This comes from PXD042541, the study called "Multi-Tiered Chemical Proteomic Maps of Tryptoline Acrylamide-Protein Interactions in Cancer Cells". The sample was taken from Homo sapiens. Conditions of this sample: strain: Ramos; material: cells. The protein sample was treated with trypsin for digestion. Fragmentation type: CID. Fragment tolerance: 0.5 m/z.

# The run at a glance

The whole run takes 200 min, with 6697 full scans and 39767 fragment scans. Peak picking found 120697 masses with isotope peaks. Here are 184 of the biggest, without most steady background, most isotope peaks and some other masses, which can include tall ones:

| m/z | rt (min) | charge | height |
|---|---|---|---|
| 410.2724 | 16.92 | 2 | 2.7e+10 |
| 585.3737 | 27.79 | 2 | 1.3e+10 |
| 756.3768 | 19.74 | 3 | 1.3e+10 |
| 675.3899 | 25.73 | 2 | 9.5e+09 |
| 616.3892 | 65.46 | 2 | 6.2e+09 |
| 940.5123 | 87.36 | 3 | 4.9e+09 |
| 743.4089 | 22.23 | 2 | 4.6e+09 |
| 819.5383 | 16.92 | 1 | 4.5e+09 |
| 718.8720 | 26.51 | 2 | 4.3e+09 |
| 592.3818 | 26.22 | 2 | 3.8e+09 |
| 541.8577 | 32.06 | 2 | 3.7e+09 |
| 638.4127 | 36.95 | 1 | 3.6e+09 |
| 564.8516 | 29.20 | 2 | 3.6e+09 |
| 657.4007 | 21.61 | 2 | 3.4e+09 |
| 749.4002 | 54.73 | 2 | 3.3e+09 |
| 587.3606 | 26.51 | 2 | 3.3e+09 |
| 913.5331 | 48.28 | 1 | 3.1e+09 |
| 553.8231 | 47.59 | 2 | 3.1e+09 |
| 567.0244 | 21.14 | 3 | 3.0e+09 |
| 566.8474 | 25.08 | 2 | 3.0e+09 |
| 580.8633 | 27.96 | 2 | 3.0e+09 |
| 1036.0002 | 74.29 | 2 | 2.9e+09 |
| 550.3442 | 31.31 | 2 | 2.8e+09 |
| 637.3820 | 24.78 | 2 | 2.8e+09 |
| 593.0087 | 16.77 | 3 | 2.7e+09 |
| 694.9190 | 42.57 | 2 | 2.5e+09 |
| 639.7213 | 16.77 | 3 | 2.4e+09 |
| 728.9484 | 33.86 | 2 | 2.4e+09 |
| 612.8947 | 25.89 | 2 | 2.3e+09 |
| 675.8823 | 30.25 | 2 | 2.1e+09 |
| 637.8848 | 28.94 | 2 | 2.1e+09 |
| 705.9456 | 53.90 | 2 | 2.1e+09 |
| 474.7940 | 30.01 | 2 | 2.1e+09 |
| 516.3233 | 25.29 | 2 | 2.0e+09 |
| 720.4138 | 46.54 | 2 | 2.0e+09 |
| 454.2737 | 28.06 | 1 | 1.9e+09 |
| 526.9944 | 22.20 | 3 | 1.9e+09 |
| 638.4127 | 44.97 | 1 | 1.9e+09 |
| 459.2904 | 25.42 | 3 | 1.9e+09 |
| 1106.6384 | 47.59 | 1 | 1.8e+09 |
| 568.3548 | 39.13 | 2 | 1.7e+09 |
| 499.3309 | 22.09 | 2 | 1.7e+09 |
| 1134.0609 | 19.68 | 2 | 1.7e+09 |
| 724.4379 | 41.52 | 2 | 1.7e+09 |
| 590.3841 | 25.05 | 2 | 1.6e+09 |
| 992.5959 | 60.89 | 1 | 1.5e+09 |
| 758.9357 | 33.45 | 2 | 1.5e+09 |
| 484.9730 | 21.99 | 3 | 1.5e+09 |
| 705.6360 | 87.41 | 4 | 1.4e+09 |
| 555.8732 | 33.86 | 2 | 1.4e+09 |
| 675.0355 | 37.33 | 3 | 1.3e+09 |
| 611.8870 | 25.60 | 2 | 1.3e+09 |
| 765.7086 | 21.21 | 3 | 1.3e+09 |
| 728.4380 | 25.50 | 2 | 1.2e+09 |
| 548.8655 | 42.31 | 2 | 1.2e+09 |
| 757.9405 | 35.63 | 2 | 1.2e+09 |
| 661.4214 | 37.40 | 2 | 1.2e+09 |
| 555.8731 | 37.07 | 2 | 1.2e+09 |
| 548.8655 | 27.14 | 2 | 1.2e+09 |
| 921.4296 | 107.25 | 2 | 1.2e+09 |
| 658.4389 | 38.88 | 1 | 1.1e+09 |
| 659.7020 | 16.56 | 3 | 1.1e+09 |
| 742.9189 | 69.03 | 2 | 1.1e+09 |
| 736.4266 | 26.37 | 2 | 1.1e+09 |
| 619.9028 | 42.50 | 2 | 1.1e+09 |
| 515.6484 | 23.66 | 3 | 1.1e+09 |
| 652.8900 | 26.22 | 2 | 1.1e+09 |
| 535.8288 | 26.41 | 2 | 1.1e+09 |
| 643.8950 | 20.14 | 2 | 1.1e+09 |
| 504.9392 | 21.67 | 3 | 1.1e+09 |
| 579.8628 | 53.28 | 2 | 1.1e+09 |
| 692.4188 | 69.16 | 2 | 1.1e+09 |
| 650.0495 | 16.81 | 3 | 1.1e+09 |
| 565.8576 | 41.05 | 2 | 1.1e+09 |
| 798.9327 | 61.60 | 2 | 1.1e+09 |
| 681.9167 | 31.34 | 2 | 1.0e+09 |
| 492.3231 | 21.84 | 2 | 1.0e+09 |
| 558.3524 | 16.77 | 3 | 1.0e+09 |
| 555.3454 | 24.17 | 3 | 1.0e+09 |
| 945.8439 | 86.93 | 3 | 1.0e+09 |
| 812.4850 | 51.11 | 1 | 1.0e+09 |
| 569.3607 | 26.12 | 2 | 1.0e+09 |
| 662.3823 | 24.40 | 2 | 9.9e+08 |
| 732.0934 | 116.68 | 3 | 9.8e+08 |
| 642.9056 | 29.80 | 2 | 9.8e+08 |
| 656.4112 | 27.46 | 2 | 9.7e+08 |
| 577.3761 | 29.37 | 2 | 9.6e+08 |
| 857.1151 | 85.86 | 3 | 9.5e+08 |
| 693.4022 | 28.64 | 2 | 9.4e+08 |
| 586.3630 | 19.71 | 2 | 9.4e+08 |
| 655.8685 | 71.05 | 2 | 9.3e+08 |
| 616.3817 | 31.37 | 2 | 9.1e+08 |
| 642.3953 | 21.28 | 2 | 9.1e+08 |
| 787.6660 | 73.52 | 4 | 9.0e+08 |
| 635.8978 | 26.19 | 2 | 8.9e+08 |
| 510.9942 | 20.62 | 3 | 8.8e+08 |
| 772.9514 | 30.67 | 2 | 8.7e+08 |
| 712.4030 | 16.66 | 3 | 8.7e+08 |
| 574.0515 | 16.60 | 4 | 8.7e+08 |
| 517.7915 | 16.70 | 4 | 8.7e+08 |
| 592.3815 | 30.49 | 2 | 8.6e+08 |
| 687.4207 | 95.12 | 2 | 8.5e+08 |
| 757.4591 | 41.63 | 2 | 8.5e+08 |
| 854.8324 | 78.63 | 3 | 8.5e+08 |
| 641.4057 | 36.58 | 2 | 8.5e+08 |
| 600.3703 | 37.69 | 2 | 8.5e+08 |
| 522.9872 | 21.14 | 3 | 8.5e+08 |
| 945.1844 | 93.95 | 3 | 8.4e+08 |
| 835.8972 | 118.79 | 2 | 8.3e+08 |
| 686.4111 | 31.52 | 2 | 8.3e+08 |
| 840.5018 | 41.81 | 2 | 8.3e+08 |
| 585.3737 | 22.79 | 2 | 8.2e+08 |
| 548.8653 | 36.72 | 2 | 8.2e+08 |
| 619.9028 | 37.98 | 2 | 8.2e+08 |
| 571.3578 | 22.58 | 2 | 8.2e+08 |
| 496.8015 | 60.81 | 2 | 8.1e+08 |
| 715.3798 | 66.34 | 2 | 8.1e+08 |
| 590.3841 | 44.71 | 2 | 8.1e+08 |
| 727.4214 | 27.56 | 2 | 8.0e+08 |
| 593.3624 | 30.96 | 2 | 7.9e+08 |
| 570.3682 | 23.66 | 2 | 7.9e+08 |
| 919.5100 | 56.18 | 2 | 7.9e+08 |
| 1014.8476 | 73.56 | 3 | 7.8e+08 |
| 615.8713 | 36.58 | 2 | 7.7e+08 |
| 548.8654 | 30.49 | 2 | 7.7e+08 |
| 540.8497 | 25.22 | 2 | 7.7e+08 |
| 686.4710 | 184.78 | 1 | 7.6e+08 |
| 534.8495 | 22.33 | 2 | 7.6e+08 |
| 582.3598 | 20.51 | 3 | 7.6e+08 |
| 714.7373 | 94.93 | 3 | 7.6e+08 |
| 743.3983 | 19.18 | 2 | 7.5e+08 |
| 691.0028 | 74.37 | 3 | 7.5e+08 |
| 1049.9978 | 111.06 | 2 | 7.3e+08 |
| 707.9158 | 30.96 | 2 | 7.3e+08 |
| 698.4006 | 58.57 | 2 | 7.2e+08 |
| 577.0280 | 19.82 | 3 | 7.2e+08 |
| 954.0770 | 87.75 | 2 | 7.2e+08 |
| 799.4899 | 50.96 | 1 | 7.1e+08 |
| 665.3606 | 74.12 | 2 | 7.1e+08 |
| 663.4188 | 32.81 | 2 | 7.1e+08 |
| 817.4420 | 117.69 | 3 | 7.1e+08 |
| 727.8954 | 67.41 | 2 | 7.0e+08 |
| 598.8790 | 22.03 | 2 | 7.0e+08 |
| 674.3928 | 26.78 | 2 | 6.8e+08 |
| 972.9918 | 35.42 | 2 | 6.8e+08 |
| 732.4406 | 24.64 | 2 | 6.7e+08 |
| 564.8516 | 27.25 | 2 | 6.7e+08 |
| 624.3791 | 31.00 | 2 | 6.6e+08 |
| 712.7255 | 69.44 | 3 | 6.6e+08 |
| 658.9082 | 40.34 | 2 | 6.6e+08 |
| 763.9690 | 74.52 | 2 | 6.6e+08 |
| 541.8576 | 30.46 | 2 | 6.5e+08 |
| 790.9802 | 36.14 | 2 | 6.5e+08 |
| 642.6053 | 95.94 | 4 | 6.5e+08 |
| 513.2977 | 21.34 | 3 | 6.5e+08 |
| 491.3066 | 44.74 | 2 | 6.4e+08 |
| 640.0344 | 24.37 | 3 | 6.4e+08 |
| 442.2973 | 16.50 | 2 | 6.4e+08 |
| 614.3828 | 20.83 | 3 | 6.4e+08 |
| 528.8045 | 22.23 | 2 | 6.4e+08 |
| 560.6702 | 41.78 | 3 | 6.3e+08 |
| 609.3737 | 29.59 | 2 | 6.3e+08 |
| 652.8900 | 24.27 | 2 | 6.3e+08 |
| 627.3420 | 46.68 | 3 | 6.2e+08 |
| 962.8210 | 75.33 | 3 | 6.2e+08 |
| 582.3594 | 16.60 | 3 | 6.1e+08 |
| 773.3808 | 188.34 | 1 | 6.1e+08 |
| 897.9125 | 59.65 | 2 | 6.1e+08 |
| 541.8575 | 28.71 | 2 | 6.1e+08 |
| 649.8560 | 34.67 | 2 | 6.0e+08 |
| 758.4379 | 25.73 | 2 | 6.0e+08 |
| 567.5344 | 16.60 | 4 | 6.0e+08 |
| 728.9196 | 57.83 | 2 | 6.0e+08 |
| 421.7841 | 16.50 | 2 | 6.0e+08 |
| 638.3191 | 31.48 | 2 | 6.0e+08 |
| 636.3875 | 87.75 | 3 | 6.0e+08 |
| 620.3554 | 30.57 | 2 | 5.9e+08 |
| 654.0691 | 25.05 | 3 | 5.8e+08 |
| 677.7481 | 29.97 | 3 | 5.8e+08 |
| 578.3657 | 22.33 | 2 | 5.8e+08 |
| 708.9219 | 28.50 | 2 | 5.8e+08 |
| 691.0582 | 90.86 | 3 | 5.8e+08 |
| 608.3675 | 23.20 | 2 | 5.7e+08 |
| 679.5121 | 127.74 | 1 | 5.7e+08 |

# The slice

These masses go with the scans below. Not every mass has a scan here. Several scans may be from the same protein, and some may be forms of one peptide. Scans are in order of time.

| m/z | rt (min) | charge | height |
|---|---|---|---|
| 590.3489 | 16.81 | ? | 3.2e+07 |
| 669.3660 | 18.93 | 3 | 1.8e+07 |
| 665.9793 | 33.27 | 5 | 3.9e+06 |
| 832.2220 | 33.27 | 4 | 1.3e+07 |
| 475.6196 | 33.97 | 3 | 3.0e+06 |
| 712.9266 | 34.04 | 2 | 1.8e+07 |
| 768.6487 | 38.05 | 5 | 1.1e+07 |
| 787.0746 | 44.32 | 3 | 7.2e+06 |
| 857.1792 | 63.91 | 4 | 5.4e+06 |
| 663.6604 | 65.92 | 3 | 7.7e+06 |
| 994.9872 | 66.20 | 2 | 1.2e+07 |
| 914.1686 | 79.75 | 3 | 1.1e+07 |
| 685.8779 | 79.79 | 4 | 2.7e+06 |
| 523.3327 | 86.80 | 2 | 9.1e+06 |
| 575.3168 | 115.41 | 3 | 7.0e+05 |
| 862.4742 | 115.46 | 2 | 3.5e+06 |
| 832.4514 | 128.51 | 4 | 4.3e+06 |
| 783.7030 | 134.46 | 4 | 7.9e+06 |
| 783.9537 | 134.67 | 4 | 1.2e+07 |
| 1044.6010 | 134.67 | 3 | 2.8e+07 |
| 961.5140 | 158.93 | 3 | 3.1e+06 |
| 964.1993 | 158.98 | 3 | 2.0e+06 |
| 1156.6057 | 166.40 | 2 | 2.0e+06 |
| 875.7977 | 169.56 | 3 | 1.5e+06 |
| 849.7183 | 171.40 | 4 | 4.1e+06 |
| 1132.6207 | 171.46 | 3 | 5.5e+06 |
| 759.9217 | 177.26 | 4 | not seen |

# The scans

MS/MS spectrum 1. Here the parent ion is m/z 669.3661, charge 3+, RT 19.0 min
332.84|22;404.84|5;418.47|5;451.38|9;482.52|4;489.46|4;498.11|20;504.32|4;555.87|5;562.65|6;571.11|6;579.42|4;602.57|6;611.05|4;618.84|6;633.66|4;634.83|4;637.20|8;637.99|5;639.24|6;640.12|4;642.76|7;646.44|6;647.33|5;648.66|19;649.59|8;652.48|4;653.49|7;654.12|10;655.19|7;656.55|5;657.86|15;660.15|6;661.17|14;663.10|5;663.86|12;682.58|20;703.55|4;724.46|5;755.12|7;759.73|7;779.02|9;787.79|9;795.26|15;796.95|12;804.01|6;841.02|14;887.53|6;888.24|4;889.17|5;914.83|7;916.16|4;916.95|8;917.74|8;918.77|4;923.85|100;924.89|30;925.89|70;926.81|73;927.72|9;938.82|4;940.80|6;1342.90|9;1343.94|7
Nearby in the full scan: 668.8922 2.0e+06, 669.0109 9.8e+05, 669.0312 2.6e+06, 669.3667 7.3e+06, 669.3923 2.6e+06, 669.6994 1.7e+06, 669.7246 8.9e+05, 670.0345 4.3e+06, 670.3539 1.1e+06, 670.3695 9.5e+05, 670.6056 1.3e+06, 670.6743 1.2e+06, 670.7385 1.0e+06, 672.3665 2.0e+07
Candidates, best first:
#1 (tmtpro)-LAYSGSESGADGRK(tmtpro) (highly likely, 90%)
Annotation: 332.84 (y3++), 418.47 (b1), 451.38 (y1), 489.46 (b2), 498.11 (y7++ or b7-H2O++), 562.65 (y8++), 646.44 (y3-H2O), 652.48 (b3), 795.26 (y13++), 1342.90 (b11), 1343.94 (b11 13C)

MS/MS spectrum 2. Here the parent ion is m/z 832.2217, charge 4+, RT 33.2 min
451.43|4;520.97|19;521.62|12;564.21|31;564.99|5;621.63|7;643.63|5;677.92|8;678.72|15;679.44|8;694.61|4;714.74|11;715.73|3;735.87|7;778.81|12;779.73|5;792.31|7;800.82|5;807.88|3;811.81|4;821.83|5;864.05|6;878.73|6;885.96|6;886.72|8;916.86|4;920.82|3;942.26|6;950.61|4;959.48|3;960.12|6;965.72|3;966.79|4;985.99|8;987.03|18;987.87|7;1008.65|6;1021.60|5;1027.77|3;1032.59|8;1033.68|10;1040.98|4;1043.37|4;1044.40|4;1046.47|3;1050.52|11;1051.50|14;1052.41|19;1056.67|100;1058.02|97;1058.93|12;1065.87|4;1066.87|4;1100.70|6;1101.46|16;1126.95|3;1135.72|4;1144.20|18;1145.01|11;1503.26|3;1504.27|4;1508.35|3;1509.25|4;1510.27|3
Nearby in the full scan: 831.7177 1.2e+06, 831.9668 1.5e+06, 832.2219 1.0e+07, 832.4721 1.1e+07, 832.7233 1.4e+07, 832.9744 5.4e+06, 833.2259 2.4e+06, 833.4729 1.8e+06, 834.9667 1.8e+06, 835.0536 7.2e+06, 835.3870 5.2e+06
Candidates, best first:
#1 (tmtpro)-TK(tmtpro)SDSGTAAQTSLDIDK(tmtpro)NEK(tmtpro) (almost certain, 99%)
Annotation: 451.43 (y1), 520.97 (b4++), 564.21 (b5++ or y4++), 677.92 (y6++), 678.72 (b8++), 714.74 (b9++ or y14+++), 778.81 (b10++), 885.96 (y10++)

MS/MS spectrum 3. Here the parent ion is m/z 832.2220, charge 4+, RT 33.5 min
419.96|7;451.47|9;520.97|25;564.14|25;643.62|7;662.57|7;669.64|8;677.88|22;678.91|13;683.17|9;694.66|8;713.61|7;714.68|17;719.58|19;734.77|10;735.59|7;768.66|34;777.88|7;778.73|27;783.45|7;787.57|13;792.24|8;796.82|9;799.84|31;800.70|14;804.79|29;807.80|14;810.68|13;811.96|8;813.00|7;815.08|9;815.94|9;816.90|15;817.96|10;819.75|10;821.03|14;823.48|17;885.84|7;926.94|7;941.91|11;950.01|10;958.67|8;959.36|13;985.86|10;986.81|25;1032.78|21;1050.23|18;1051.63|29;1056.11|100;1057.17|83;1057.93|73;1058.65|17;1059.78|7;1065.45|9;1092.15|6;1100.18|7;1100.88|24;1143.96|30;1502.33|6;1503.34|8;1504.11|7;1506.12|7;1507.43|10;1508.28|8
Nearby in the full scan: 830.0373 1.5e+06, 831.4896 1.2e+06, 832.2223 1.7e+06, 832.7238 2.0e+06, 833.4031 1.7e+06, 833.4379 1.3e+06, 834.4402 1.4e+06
Same precursor as scan 2 and at about the same time. The peaks in common include that scan's b4++, b10++, y1, y6++ and y10++.
Candidates, best first:
#1 (tmtpro)-TK(tmtpro)SDSGTAAQTSLDIDK(tmtpro)NEK(tmtpro) (almost certain, 99%)
Annotation: 419.96 (b2++), 451.47 (y1), 520.97 (b4++), 564.14 (y4++ or b5++), 643.62 (b7++), 677.88 (y6++), 714.68 (b9++), 778.73 (b10++), 792.24 (y8++), 810.68 (a2), 885.84 (y10++), 950.01 (y11++), 959.36 (b19+++), 985.86 (y12++), 986.81 (b14++), 1100.18 (y15++), 1100.88 (b16++), 1143.96 (y16++)

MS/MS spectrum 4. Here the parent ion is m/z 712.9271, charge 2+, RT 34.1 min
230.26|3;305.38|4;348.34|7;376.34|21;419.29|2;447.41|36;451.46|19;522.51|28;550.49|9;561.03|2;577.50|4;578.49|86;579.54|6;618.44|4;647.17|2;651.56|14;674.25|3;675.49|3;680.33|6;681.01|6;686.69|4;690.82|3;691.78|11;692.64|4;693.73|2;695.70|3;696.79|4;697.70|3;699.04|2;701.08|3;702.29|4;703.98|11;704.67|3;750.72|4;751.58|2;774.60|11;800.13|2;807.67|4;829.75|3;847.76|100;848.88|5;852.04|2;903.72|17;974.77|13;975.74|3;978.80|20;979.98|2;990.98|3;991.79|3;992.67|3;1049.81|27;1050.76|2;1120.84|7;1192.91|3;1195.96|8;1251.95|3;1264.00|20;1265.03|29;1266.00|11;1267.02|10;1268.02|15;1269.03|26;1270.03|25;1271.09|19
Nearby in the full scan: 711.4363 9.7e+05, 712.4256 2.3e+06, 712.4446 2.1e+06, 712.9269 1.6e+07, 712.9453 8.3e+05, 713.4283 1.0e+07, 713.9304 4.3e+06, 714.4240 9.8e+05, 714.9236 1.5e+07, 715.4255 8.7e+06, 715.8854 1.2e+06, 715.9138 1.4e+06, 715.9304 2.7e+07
Candidates, best first:
#1 (tmtpro)-AAMPVEAK(tmtpro) (almost certain, 99%)
Annotation: 348.34 (a1), 376.34 (b1), 447.41 (b2), 451.46 (y1), 522.51 (y2), 550.49 (a3), 578.49 (b3), 579.54 (b3 13C), 651.56 (y3), 675.49 (b4), 703.98 (parent-H2O++), 750.72 (y4), 751.58 (y4 13C), 774.60 (b5), 829.75 (y5-H2O), 847.76 (y5), 848.88 (y5 13C), 903.72 (b6), 974.77 (b7), 975.74 (b7 13C), 978.80 (y6), 979.98 (y6 13C), 1049.81 (y7), 1050.76 (y7 13C)

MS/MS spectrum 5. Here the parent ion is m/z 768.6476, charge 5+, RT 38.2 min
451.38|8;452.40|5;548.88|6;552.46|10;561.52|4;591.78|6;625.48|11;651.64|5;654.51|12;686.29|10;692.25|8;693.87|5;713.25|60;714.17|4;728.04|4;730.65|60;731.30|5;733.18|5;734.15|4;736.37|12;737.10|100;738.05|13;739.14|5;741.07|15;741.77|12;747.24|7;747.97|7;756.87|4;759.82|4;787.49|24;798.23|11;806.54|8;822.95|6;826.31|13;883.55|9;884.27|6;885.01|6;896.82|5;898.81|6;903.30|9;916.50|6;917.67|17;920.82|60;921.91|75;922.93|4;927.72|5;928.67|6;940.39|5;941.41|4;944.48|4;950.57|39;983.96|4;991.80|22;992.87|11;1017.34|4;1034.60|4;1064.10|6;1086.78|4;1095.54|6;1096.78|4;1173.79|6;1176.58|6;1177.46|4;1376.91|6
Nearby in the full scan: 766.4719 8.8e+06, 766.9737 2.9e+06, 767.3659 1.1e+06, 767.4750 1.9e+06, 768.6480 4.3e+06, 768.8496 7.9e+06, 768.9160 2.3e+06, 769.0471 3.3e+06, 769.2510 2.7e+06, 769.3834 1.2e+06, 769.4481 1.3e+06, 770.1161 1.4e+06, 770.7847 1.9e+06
Candidates, best first:
#1 (tmtpro)-K(tmtpro)ESK(tmtpro)EEETSIDVAGK(tmtpro)PNEVTK(tmtpro) (almost certain, 99%)
Annotation: 451.38 (y1), 552.46 (y2), 651.64 (y3), 730.65 (b11+++), 741.07 (y8++), 787.49 (b13+++), 806.54 (b14+++), 826.31 (y10++), 883.55 (y11++), 940.39 (y12++), 950.57 (b15+++), 991.80 (y6), 992.87 (y6 13C)

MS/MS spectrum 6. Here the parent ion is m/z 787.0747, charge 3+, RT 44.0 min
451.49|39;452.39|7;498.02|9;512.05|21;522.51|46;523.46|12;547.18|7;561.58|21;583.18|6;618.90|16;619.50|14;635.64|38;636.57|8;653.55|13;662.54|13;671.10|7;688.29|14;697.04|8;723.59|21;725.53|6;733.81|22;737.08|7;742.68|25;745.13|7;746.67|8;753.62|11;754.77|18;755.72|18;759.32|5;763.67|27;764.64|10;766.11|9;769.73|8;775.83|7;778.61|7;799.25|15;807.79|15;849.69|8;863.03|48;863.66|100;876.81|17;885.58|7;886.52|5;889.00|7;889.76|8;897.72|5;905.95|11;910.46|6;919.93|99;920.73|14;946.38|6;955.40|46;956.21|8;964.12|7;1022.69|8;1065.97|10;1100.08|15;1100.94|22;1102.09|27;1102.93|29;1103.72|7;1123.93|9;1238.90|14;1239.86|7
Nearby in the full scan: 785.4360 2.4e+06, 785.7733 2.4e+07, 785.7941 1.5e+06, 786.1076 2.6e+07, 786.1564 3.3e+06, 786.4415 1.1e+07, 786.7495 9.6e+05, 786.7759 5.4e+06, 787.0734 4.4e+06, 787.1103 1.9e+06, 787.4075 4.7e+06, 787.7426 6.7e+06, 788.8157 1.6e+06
Candidates, best first:
#1 (tmtpro)-EYQC(cam)HVDSC(cam)LQLAK(tmtpro) (almost certain, 99%)
Annotation: 451.49 (y1), 452.39 (y1 13C), 512.05 (b5++), 522.51 (y2), 523.46 (y2 13C), 561.58 (b6++), 618.90 (b7++), 635.64 (y3), 636.57 (y3 13C), 653.55 (b8-H2O++), 662.54 (b8++), 725.53 (b3), 742.68 (b9++), 746.67 (y4-NH3), 763.67 (y4), 764.64 (y4 13C), 799.25 (b10++), 863.03 (b11++), 876.81 (y5), 885.58 (b4), 955.40 (b13++), 1022.69 (b5), 1123.93 (y7), 1238.90 (y8), 1239.86 (y8 13C)

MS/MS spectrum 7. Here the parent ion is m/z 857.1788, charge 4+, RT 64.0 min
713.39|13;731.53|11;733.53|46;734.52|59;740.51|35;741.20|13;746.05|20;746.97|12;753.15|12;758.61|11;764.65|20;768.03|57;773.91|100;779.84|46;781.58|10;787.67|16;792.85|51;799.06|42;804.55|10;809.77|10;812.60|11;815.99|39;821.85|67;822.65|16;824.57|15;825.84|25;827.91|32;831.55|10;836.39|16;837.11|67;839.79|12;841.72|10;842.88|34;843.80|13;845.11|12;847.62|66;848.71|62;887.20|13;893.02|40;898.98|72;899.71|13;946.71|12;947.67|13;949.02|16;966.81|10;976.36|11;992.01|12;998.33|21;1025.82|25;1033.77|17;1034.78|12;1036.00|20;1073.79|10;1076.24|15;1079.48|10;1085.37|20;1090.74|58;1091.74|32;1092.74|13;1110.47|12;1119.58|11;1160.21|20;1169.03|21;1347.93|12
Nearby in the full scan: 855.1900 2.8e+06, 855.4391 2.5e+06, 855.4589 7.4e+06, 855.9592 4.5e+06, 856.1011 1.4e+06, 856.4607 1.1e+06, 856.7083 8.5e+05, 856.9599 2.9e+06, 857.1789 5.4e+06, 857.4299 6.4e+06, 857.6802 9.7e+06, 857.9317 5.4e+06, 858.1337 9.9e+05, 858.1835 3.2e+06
Candidates, best first:
#1 (tmtpro)-TEQGGAHFSVSSLAEGSVTSVGSVNPAENFR (about even, 60%)
Annotation: 733.53 (y6), 831.55 (b6-NH3), 847.62 (y7), 946.71 (y8), 1033.77 (y9), 1034.78 (y9 13C), 1090.74 (y10), 1091.74 (y10 13C), 1169.03 (b21++)

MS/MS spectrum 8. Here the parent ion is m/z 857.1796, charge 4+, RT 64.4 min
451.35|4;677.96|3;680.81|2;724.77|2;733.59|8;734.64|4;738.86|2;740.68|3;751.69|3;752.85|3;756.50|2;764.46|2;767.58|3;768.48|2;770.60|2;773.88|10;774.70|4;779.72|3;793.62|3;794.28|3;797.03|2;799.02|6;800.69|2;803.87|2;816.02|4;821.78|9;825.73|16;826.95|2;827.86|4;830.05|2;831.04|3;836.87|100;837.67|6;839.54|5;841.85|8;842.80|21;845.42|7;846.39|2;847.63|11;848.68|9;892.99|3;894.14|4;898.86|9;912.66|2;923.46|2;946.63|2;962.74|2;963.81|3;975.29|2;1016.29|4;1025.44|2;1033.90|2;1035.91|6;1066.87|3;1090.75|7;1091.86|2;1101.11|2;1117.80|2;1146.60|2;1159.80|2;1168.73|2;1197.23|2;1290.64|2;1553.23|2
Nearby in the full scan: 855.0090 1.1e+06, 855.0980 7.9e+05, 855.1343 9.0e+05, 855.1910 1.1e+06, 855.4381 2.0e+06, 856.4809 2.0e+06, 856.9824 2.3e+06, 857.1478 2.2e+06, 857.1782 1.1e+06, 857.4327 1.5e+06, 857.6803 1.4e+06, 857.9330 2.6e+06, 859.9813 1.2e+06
Candidates, best first:
#1 (tmtpro)-TEQGGAHFSVSSLAEGSVTSVGSVNPAENFR (highly likely, 90%)
Annotation: 733.59 (y6), 734.64 (y6 13C), 773.88 (y15-H2O++ or y15-NH3++), 847.63 (y7), 946.63 (y8), 1025.44 (b18++), 1090.75 (y10), 1091.86 (y10 13C), 1168.73 (b21++)

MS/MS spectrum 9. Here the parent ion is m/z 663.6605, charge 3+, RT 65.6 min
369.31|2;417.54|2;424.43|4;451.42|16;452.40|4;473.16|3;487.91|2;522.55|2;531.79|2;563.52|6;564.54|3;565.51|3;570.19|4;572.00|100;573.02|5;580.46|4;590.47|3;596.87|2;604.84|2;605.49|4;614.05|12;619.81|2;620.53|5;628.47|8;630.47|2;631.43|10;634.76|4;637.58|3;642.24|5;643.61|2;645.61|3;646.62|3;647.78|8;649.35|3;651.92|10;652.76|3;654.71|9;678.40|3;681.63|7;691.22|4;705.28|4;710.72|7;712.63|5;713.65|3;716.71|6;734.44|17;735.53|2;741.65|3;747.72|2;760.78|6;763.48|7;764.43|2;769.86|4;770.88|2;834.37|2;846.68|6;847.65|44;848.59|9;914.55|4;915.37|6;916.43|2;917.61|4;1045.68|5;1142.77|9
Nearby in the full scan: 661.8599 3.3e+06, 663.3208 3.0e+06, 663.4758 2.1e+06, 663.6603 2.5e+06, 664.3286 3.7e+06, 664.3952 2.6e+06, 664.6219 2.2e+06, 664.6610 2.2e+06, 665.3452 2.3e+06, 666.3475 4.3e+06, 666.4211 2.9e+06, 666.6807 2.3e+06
Candidates, best first:
#1 (tmtpro)-EWNLPPNAPAC(cam)MER (highly likely, 90%)
Annotation: 572.00 (y10++), 614.05 (b8++), 620.53 (b2), 628.47 (y11++), 734.44 (b3), 735.53 (b3 13C), 763.48 (y6), 764.43 (y6 13C), 847.65 (b4), 848.59 (b4 13C), 1045.68 (y9), 1142.77 (y10)

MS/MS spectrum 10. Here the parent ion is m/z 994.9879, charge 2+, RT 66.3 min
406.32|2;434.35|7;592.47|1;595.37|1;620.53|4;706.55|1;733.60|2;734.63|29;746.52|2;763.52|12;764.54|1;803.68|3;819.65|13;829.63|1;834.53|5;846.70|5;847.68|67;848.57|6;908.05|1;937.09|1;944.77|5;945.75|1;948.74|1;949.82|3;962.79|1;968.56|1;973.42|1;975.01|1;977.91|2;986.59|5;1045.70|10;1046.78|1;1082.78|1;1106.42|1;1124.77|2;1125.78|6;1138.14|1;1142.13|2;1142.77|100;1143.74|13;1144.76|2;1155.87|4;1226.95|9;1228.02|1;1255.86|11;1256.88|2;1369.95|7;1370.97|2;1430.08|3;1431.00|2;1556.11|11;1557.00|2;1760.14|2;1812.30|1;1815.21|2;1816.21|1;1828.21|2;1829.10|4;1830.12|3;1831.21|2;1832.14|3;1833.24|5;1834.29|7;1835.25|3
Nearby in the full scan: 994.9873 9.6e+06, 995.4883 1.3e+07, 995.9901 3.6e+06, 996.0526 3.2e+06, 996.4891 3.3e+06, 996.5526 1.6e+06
The same neutral mass as scan 9, at another charge. Shared peaks include scan 9's b2, b3, b4, y6, y9 and y10.
Candidates, best first:
#1 (tmtpro)-EWNLPPNAPAC(cam)MER (almost certain, 99%)
Annotation: 434.35 (b1), 620.53 (b2), 734.63 (b3), 763.52 (y6), 764.54 (y6 13C), 819.65 (a4), 834.53 (y7), 847.68 (b4), 848.57 (b4 13C), 944.77 (b5), 945.75 (b5 13C), 1045.70 (y9), 1046.78 (y9 13C), 1124.77 (y10-H2O), 1125.78 (y10-NH3), 1142.77 (y10), 1143.74 (y10 13C), 1155.87 (b7), 1226.95 (b8), 1228.02 (b8 13C), 1255.86 (y11), 1256.88 (y11 13C), 1369.95 (y12), 1370.97 (y12 13C), 1556.11 (y13), 1557.00 (y13 13C)

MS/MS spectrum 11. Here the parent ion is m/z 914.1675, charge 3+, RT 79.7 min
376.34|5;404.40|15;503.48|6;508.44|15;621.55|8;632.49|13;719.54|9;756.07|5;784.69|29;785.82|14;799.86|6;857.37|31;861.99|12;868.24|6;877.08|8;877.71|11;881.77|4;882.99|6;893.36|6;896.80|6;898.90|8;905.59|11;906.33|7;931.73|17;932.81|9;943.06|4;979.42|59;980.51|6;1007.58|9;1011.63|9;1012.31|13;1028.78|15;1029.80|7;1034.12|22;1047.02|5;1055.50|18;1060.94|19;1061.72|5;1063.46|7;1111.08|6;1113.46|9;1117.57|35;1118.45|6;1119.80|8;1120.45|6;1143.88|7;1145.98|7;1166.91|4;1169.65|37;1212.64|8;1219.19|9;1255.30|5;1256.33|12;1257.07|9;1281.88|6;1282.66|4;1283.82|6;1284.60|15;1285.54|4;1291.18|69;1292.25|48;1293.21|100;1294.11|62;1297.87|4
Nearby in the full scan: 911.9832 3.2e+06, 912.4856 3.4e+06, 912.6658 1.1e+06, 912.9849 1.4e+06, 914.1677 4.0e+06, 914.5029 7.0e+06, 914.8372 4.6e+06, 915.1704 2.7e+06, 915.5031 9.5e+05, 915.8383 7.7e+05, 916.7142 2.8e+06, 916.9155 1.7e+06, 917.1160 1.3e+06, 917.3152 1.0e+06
Candidates, best first:
#1 (tmtpro)-VVESPDFSK(tmtpro)DEDYLGK(tmtpro) (almost certain, 99%)
Annotation: 376.34 (a1), 404.40 (b1), 503.48 (b2), 508.44 (y2), 621.55 (y3), 632.49 (b3), 719.54 (b4), 784.69 (y4), 785.82 (y4 13C), 857.37 (b10++), 905.59 (y10++), 931.73 (b6), 932.81 (b6 13C), 979.42 (b12++), 1011.63 (y12++ or y6-NH3), 1028.78 (y6), 1029.80 (y6 13C), 1055.50 (y13++), 1060.94 (b13++), 1117.57 (b14++), 1119.80 (y14++)

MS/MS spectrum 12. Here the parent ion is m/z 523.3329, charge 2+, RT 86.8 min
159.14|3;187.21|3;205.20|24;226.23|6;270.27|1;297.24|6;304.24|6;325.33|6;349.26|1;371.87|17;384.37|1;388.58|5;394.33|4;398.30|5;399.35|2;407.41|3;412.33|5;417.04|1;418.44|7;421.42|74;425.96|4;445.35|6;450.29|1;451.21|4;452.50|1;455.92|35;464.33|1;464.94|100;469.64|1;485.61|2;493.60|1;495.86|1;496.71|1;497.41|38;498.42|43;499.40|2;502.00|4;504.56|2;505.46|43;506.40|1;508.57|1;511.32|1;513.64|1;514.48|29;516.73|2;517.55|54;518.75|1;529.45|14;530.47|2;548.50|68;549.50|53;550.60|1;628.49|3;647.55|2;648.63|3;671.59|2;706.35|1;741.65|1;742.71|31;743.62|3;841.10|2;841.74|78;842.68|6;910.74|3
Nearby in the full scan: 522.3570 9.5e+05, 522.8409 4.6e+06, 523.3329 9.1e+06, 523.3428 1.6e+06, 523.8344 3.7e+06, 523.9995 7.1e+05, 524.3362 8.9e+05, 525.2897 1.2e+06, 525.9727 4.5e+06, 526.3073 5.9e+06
Candidates, best first:
#1 (tmtpro)-IVPGAVSV (almost certain, 98%)
Annotation: 187.21 (y2-H2O), 205.20 (y2), 304.24 (y3), 418.44 (b1), 514.48 (parent-H2O++), 517.55 (b2), 529.45 (y6), 530.47 (y6 13C), 628.49 (y7), 671.59 (b4), 742.71 (b5), 743.62 (b5 13C), 841.74 (b6), 842.68 (b6 13C), 910.74 (b7-H2O)

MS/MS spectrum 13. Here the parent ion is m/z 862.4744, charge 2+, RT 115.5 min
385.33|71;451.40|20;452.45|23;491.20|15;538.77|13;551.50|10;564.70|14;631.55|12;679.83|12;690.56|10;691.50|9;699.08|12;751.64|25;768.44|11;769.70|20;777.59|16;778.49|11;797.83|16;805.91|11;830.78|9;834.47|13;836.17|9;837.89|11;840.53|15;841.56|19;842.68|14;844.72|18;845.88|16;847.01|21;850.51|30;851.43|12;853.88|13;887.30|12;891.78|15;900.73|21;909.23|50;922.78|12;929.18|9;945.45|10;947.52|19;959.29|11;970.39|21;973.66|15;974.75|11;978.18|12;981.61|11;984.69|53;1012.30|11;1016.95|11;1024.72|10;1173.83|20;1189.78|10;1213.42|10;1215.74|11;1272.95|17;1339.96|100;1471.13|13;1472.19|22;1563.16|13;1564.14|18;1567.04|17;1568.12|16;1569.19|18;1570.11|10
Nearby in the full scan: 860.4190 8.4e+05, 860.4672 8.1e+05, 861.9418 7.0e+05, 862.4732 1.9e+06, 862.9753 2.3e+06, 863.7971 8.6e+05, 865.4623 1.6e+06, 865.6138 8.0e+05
Candidates, best first:
#1 (tmtpro)-FVAEVTC(cam)LDPLR (highly likely, 90%)
Annotation: 385.33 (y3), 452.45 (b1), 551.50 (b2), 751.64 (b4), 850.51 (b5), 851.43 (b5 13C), 853.88 (parent-H2O++), 973.66 (y8), 974.75 (y8 13C), 1173.83 (y10), 1272.95 (y11), 1339.96 (b9)

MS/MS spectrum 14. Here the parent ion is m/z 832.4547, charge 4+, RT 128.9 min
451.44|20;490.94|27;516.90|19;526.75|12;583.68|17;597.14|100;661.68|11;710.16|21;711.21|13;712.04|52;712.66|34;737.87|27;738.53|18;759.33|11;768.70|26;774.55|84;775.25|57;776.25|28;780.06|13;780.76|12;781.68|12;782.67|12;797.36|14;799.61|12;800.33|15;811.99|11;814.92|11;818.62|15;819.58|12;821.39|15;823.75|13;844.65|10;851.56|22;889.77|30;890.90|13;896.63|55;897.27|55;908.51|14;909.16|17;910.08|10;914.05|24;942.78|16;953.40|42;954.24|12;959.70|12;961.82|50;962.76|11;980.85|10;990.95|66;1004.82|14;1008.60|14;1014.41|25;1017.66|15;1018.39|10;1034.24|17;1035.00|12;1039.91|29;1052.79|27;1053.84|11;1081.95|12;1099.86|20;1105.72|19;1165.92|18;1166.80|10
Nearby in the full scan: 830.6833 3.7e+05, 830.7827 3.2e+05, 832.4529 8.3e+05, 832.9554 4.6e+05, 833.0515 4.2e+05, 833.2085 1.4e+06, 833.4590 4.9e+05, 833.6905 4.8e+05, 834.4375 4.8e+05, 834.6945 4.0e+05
Candidates, best first:
#1 (tmtpro)-VWDIAYLQEIEDPEEPDPK(tmtpro)K(tmtpro) (almost certain, 99%)
Annotation: 451.44 (y1), 597.14 (y5++), 768.70 (b10++), 774.55 (y8++), 818.62 (b4), 889.77 (b5), 896.63 (y10++), 953.40 (y11++), 980.85 (y3), 1017.66 (y12++), 1052.79 (b6), 1053.84 (b6 13C), 1081.95 (y13++), 1165.92 (b7), 1166.80 (b7 13C)

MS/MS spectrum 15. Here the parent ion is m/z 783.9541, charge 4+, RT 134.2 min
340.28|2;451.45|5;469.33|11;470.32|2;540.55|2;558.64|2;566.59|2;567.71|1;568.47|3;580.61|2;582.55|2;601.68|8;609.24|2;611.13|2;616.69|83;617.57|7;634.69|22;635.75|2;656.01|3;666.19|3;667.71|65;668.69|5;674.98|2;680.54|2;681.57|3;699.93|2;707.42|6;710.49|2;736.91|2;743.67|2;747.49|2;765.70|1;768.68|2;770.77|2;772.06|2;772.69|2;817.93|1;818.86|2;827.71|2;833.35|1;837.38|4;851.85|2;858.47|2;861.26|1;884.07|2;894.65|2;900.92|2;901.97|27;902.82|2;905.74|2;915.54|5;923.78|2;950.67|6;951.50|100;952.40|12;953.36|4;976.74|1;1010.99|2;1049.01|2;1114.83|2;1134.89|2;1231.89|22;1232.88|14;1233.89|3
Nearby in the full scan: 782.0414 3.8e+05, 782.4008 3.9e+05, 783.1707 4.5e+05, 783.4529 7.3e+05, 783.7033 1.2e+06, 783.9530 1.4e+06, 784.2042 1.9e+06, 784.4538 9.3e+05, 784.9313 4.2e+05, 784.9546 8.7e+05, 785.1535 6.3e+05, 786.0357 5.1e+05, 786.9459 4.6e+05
Candidates, best first:
#1 (tmtpro)-LK(tmtpro)AELGIPLEEVPPEEINYLTR picked at isotope +1 (almost certain, 99%)
Annotation: 616.69 (y10++), 667.71 (b7++), 772.69 (b9++), 901.97 (b11++), 905.74 (y21+++), 951.50 (b12++), 1231.89 (y10), 1232.88 (y10 13C)

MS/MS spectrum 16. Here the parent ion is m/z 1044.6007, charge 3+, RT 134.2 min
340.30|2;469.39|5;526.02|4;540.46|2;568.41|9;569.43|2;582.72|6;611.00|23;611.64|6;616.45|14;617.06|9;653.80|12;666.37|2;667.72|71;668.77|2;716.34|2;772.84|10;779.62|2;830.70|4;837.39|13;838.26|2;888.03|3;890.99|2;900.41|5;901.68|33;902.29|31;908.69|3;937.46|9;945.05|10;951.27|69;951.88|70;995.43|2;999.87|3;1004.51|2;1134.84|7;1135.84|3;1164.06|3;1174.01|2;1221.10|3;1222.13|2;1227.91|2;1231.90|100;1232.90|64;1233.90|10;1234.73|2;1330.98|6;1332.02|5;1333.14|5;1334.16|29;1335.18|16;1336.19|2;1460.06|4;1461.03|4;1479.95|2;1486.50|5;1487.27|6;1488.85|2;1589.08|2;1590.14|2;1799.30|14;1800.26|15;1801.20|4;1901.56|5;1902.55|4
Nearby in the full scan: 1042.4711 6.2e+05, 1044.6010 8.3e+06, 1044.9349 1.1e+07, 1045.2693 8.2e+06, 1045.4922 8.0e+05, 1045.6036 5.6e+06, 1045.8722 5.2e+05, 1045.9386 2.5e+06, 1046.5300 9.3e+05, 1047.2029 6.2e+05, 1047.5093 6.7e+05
Candidates, best first:
#1 (tmtpro)-LK(tmtpro)AELGIPLEEVPPEEINYLTR (almost certain, 99%)
Annotation: 526.02 (b4++), 582.72 (b5++), 611.00 (b6++), 616.45 (y10++), 667.72 (b7++), 716.34 (b8++), 772.84 (b9++), 779.62 (y6), 837.39 (b10++), 900.41 (y15++), 901.68 (b11++), 908.69 (y7), 951.27 (b12++), 999.87 (b13++), 1134.84 (y9), 1135.84 (y9 13C), 1164.06 (b5), 1221.10 (b6), 1222.13 (b6 13C), 1231.90 (y10), 1232.90 (y10 13C), 1330.98 (y11), 1332.02 (y11 13C), 1334.16 (b7), 1335.18 (b7 13C), 1460.06 (y12), 1461.03 (y12 13C), 1589.08 (y13), 1590.14 (y13 13C), 1799.30 (y15), 1800.26 (y15 13C), 1901.56 (b12), 1902.55 (b12 13C)

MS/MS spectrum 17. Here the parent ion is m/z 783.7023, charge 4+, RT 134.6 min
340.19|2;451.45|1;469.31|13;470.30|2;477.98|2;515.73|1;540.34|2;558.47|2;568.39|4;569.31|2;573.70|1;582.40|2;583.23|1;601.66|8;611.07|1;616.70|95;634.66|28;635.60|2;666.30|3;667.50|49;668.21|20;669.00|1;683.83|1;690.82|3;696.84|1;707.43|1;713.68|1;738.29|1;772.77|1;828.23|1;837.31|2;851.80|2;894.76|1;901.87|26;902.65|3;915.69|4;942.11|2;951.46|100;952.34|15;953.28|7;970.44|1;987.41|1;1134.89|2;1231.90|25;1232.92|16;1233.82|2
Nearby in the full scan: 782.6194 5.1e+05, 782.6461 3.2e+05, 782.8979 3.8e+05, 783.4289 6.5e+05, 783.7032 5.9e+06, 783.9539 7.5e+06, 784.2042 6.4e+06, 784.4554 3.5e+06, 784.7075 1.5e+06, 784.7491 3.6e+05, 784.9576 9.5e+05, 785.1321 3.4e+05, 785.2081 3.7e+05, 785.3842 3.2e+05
Same neutral mass as scan 16, at another charge and at about the same time. Recurring here: scan 16's b7++, b10++, b11++, b12++, y9, y10 and y10++.
Candidates, best first:
#1 (tmtpro)-LK(tmtpro)AELGIPLEEVPPEEINYLTR (highly likely, 90%)
Annotation: 616.70 (y10++), 666.30 (y11++), 667.50 (b7++), 837.31 (b10++), 901.87 (b11++), 951.46 (b12++), 1134.89 (y9), 1231.90 (y10), 1232.92 (y10 13C)

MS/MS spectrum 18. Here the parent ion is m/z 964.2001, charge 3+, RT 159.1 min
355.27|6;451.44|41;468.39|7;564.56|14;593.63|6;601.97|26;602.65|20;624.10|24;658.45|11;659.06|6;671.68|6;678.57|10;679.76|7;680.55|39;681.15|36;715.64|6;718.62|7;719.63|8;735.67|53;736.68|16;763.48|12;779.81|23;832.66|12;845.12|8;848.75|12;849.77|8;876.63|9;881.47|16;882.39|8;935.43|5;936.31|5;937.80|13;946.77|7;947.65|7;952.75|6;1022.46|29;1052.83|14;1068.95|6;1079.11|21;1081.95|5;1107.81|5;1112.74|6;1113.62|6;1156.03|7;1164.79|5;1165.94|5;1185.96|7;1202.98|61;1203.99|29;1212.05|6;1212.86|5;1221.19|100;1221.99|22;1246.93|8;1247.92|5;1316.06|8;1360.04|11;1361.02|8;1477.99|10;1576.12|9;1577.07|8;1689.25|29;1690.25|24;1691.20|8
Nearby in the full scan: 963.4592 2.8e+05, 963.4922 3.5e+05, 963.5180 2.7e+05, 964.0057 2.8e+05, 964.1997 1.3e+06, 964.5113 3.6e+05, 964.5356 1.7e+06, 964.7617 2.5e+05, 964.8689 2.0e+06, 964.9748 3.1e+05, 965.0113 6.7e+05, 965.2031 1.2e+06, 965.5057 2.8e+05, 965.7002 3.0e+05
Candidates, best first:
#1 (tmtpro)-DLWLDGNQLSELPQEIGNLK(tmtpro) (almost certain, 99%)
Annotation: 451.44 (y1), 564.56 (y2), 601.97 (y8++), 624.10 (b8++), 678.57 (y3), 680.55 (b9++), 718.62 (y4-NH3), 719.63 (b3), 735.67 (y4), 736.68 (y4 13C), 779.81 (b11-H2O++), 832.66 (b4), 845.12 (b12++), 848.75 (y5), 947.65 (b5), 1022.46 (b15++), 1202.98 (y8), 1203.99 (y8 13C), 1212.05 (b19-H2O++), 1246.93 (b8), 1247.92 (b8 13C), 1316.06 (y9), 1360.04 (b9), 1361.02 (b9 13C)

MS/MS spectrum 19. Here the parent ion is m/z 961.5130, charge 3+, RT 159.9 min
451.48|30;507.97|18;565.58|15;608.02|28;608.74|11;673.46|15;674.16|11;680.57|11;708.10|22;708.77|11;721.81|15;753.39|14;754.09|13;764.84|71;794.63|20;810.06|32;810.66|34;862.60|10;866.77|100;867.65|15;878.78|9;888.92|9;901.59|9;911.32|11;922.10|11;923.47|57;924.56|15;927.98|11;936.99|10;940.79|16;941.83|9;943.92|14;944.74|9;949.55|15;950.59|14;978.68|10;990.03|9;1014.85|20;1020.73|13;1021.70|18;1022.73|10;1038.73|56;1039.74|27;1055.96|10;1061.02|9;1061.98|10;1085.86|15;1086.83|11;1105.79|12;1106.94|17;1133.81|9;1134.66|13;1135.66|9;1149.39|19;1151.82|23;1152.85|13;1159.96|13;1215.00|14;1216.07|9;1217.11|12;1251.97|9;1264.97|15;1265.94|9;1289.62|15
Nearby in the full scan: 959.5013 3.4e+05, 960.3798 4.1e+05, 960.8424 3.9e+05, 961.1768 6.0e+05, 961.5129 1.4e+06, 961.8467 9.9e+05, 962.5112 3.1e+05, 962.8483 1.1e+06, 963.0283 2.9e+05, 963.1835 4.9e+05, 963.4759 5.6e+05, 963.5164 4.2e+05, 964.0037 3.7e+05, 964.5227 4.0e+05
Candidates, best first:
#1 (tmtpro)-QQVQLLAEMC(cam)ILIDENDNK(tmtpro) (almost certain, 99%)
Annotation: 451.48 (y1), 565.58 (y2), 680.57 (y3), 794.63 (y4), 810.06 (b11++), 866.77 (b12++), 923.47 (b13++), 1014.85 (b6), 1020.73 (y6-H2O), 1021.70 (y6-NH3), 1022.73 (y6-NH3 13C), 1038.73 (y6), 1039.74 (y6 13C), 1085.86 (b7), 1086.83 (b7 13C), 1133.81 (y7-H2O), 1151.82 (y7), 1152.85 (y7 13C), 1159.96 (b17++), 1264.97 (y8), 1265.94 (y8 13C)

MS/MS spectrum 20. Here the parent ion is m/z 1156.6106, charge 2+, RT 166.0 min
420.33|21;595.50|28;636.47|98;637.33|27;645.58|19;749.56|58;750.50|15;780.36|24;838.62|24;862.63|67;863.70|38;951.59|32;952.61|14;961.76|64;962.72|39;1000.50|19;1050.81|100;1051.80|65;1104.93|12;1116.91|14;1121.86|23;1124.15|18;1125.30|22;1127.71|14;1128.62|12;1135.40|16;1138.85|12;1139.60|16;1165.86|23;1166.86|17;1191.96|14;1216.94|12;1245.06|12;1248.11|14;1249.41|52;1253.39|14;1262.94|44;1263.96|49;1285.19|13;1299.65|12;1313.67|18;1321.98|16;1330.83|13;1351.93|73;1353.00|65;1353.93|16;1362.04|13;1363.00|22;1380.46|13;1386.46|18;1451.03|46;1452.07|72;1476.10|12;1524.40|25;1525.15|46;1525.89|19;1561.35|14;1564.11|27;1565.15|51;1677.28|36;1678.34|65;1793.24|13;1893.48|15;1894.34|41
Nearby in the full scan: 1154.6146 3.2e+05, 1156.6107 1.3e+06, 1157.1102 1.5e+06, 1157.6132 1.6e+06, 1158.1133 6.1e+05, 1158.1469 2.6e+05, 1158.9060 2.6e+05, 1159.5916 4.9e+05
Candidates, best first:
#1 (tmtpro)-DTDIIVWDVINESGLYR (almost certain, 99%)
Annotation: 420.33 (b1), 595.50 (y5), 636.47 (b3), 637.33 (b3 13C), 749.56 (b4), 750.50 (b4 13C), 838.62 (y7), 862.63 (b5), 863.70 (b5 13C), 951.59 (y8), 952.61 (y8 13C), 961.76 (b6), 962.72 (b6 13C), 1050.81 (y9), 1051.80 (y9 13C), 1165.86 (y10), 1166.86 (y10 13C), 1262.94 (b8), 1351.93 (y11), 1353.00 (y11 13C), 1362.04 (b9), 1451.03 (y12), 1564.11 (y13), 1677.28 (y14)

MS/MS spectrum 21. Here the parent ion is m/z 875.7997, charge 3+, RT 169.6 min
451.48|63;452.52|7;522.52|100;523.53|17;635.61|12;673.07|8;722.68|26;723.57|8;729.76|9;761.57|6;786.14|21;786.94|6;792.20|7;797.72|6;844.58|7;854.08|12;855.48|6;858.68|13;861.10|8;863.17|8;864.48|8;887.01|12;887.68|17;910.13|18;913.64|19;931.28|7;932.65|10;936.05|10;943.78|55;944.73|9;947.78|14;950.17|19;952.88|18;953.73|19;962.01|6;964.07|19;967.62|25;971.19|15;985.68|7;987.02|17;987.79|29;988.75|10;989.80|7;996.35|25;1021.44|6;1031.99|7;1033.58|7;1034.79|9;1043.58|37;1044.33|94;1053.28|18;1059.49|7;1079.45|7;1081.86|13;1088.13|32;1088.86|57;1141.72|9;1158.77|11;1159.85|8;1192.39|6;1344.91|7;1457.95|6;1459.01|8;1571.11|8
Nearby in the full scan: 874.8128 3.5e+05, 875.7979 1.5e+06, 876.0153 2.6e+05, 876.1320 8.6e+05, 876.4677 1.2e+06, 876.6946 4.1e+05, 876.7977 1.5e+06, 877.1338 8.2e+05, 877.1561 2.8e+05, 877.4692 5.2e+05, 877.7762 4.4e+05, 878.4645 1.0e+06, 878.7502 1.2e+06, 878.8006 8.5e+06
Candidates, best first:
#1 YAPTEAQLNAVDALIDSMSLAK(tmtpro) (almost certain, 99%)
Annotation: 451.48 (y1), 452.52 (y1 13C), 522.52 (y2), 523.53 (y2 13C), 635.61 (y3), 673.07 (b13++), 722.68 (y4), 723.57 (y4 13C), 729.76 (b14++), 761.57 (b7), 786.14 (b15++), 887.01 (b17++), 943.78 (b18-H2O++), 952.88 (b18++), 987.02 (b19-H2O++), 996.35 (b19++), 1043.58 (b20-H2O++), 1059.49 (b10), 1088.13 (b21++), 1158.77 (b11), 1159.85 (b11 13C), 1344.91 (b13), 1457.95 (b14), 1571.11 (b15)

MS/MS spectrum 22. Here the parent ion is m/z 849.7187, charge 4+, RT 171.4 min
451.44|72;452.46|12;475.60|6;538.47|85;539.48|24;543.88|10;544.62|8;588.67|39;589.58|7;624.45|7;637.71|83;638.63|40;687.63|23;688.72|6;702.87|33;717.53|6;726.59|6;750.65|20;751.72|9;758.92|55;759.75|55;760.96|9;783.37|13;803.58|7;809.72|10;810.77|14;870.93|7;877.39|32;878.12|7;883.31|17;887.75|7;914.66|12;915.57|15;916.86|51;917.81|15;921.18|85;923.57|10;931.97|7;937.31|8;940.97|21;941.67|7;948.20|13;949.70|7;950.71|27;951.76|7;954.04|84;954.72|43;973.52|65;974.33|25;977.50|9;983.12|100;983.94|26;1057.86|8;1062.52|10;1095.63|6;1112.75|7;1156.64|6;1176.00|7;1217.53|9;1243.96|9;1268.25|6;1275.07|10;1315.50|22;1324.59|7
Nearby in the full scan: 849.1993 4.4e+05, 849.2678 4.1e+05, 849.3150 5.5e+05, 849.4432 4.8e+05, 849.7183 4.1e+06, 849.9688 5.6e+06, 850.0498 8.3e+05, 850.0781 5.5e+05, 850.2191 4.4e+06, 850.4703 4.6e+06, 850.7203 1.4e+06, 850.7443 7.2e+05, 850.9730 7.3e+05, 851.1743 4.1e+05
Candidates, best first:
#1 (tmtpro)-GILVASDSGAVELWELDENETLIVSK(tmtpro) (almost certain, 99%)
Annotation: 451.44 (y1), 452.46 (y1 13C), 475.60 (b2), 538.47 (y2), 539.48 (y2 13C), 588.67 (b3 or b10++), 637.71 (y3), 638.63 (y3 13C), 687.63 (b4), 688.72 (b4 13C), 726.59 (y10++), 750.65 (y4), 751.72 (y4 13C), 758.92 (b13++), 783.37 (y11++), 916.86 (b15++), 940.97 (y13++), 973.52 (b16++)

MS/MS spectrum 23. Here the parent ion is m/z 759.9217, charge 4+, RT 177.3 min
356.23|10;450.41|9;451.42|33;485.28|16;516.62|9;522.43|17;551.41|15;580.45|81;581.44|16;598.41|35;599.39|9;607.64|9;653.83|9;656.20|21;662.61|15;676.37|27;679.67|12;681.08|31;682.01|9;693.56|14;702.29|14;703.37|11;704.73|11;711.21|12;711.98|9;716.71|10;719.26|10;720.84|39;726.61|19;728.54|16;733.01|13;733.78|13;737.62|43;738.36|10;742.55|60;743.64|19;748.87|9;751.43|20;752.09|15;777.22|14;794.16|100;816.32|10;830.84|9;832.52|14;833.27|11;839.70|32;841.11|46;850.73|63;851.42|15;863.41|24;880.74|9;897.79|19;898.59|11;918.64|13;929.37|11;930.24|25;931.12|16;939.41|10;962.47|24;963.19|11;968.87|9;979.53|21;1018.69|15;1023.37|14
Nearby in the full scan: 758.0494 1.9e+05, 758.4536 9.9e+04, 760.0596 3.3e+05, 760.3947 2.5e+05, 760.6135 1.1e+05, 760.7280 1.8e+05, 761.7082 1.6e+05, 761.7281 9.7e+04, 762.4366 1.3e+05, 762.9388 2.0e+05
Candidates, best first:
#1 (tmtpro)-DLEQQLQDELLEVVSELQTAK(tmtpro) (highly likely, 90%)
Annotation: 451.42 (y1), 522.43 (y2), 704.73 (y10++), 751.43 (y4), 918.64 (b5)

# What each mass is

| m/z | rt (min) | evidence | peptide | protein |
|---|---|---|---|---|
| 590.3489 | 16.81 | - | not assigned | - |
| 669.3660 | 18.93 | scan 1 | (tmtpro)-LAYSGSESGADGRK(tmtpro) | KIAA0930 |
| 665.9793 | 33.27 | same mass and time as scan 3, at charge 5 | (tmtpro)-TK(tmtpro)SDSGTAAQTSLDIDK(tmtpro)NEK(tmtpro) | UIMC1 |
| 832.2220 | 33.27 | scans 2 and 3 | (tmtpro)-TK(tmtpro)SDSGTAAQTSLDIDK(tmtpro)NEK(tmtpro) | UIMC1 |
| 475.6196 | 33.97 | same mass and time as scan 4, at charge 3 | (tmtpro)-AAMPVEAK(tmtpro) | KLHL6 |
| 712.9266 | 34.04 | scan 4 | (tmtpro)-AAMPVEAK(tmtpro) | KLHL6 |
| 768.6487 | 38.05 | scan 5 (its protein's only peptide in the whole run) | (tmtpro)-K(tmtpro)ESK(tmtpro)EEETSIDVAGK(tmtpro)PNEVTK(tmtpro) | SLC16A1 (rests on one peptide) |
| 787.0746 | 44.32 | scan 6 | (tmtpro)-EYQC(cam)HVDSC(cam)LQLAK(tmtpro) | UIMC1 |
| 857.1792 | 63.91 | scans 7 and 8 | (tmtpro)-TEQGGAHFSVSSLAEGSVTSVGSVNPAENFR | XRCC5 |
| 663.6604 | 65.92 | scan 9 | (tmtpro)-EWNLPPNAPAC(cam)MER | WDR77 |
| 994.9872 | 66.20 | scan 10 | (tmtpro)-EWNLPPNAPAC(cam)MER | WDR77 |
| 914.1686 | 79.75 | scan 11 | (tmtpro)-VVESPDFSK(tmtpro)DEDYLGK(tmtpro) | SEC23IP |
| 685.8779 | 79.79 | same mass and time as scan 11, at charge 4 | (tmtpro)-VVESPDFSK(tmtpro)DEDYLGK(tmtpro) | SEC23IP |
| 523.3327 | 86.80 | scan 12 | (tmtpro)-IVPGAVSV | KLHL6 |
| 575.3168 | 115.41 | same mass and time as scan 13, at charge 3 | (tmtpro)-FVAEVTC(cam)LDPLR | KLHL6 |
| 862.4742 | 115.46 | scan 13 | (tmtpro)-FVAEVTC(cam)LDPLR | KLHL6 |
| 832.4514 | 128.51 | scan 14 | (tmtpro)-VWDIAYLQEIEDPEEPDPK(tmtpro)K(tmtpro) | WDR3 |
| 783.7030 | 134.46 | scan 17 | (tmtpro)-LK(tmtpro)AELGIPLEEVPPEEINYLTR | IDI1 |
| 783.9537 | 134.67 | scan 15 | (tmtpro)-LK(tmtpro)AELGIPLEEVPPEEINYLTR picked at isotope +1 | IDI1 |
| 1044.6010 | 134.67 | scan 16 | (tmtpro)-LK(tmtpro)AELGIPLEEVPPEEINYLTR | IDI1 |
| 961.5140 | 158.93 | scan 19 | (tmtpro)-QQVQLLAEMC(cam)ILIDENDNK(tmtpro) | IDI1 |
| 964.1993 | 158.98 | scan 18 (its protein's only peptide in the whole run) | (tmtpro)-DLWLDGNQLSELPQEIGNLK(tmtpro) | LRRC1 (rests on one peptide) |
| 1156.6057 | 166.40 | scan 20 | (tmtpro)-DTDIIVWDVINESGLYR | WDR3 |
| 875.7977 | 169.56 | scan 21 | YAPTEAQLNAVDALIDSMSLAK(tmtpro) | XRCC5 |
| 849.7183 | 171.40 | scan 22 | (tmtpro)-GILVASDSGAVELWELDENETLIVSK(tmtpro) | WDR77 |
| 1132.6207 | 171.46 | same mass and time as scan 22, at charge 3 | (tmtpro)-GILVASDSGAVELWELDENETLIVSK(tmtpro) | WDR77 |
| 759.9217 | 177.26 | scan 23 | (tmtpro)-DLEQQLQDELLEVVSELQTAK(tmtpro) | ARHGAP4 |

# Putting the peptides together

- Scans 2, 3 and 6: 2 peptides of BRCA1-A complex subunit RAP80 (UIMC1, Q96RL1). These scans cover residues 543-562 and 574-587 of its 719 residues.
- Scans 4, 12 and 13: 3 peptides of Kelch-like protein 6 (KLHL6, Q8WZ60). These scans cover residues 333-344, 500-507 and 614-621 of its 621 residues.
- Scans 8 and 21: 2 peptides of X-ray repair cross-complementing protein 5 (XRCC5, P13010). These scans cover residues 444-465 and 569-599 of its 732 residues. Scan 7 may belong here too.
- Scans 9, 10 and 22: 2 peptides of Methylosome protein WDR77 (WDR77, Q9BQA1). These scans cover residues 16-29 and 93-118 of its 342 residues.
- Scans 14 and 20: 2 peptides of WD repeat-containing protein 3 (WDR3, Q9UNX4). These scans cover residues 128-144 and 217-236 of its 943 residues.
- Scans 15, 16, 17 and 19: 2 peptides of Isopentenyl-diphosphate Delta-isomerase 1 (IDI1, Q13907). These scans cover residues 12-30 and 112-133 of its 227 residues.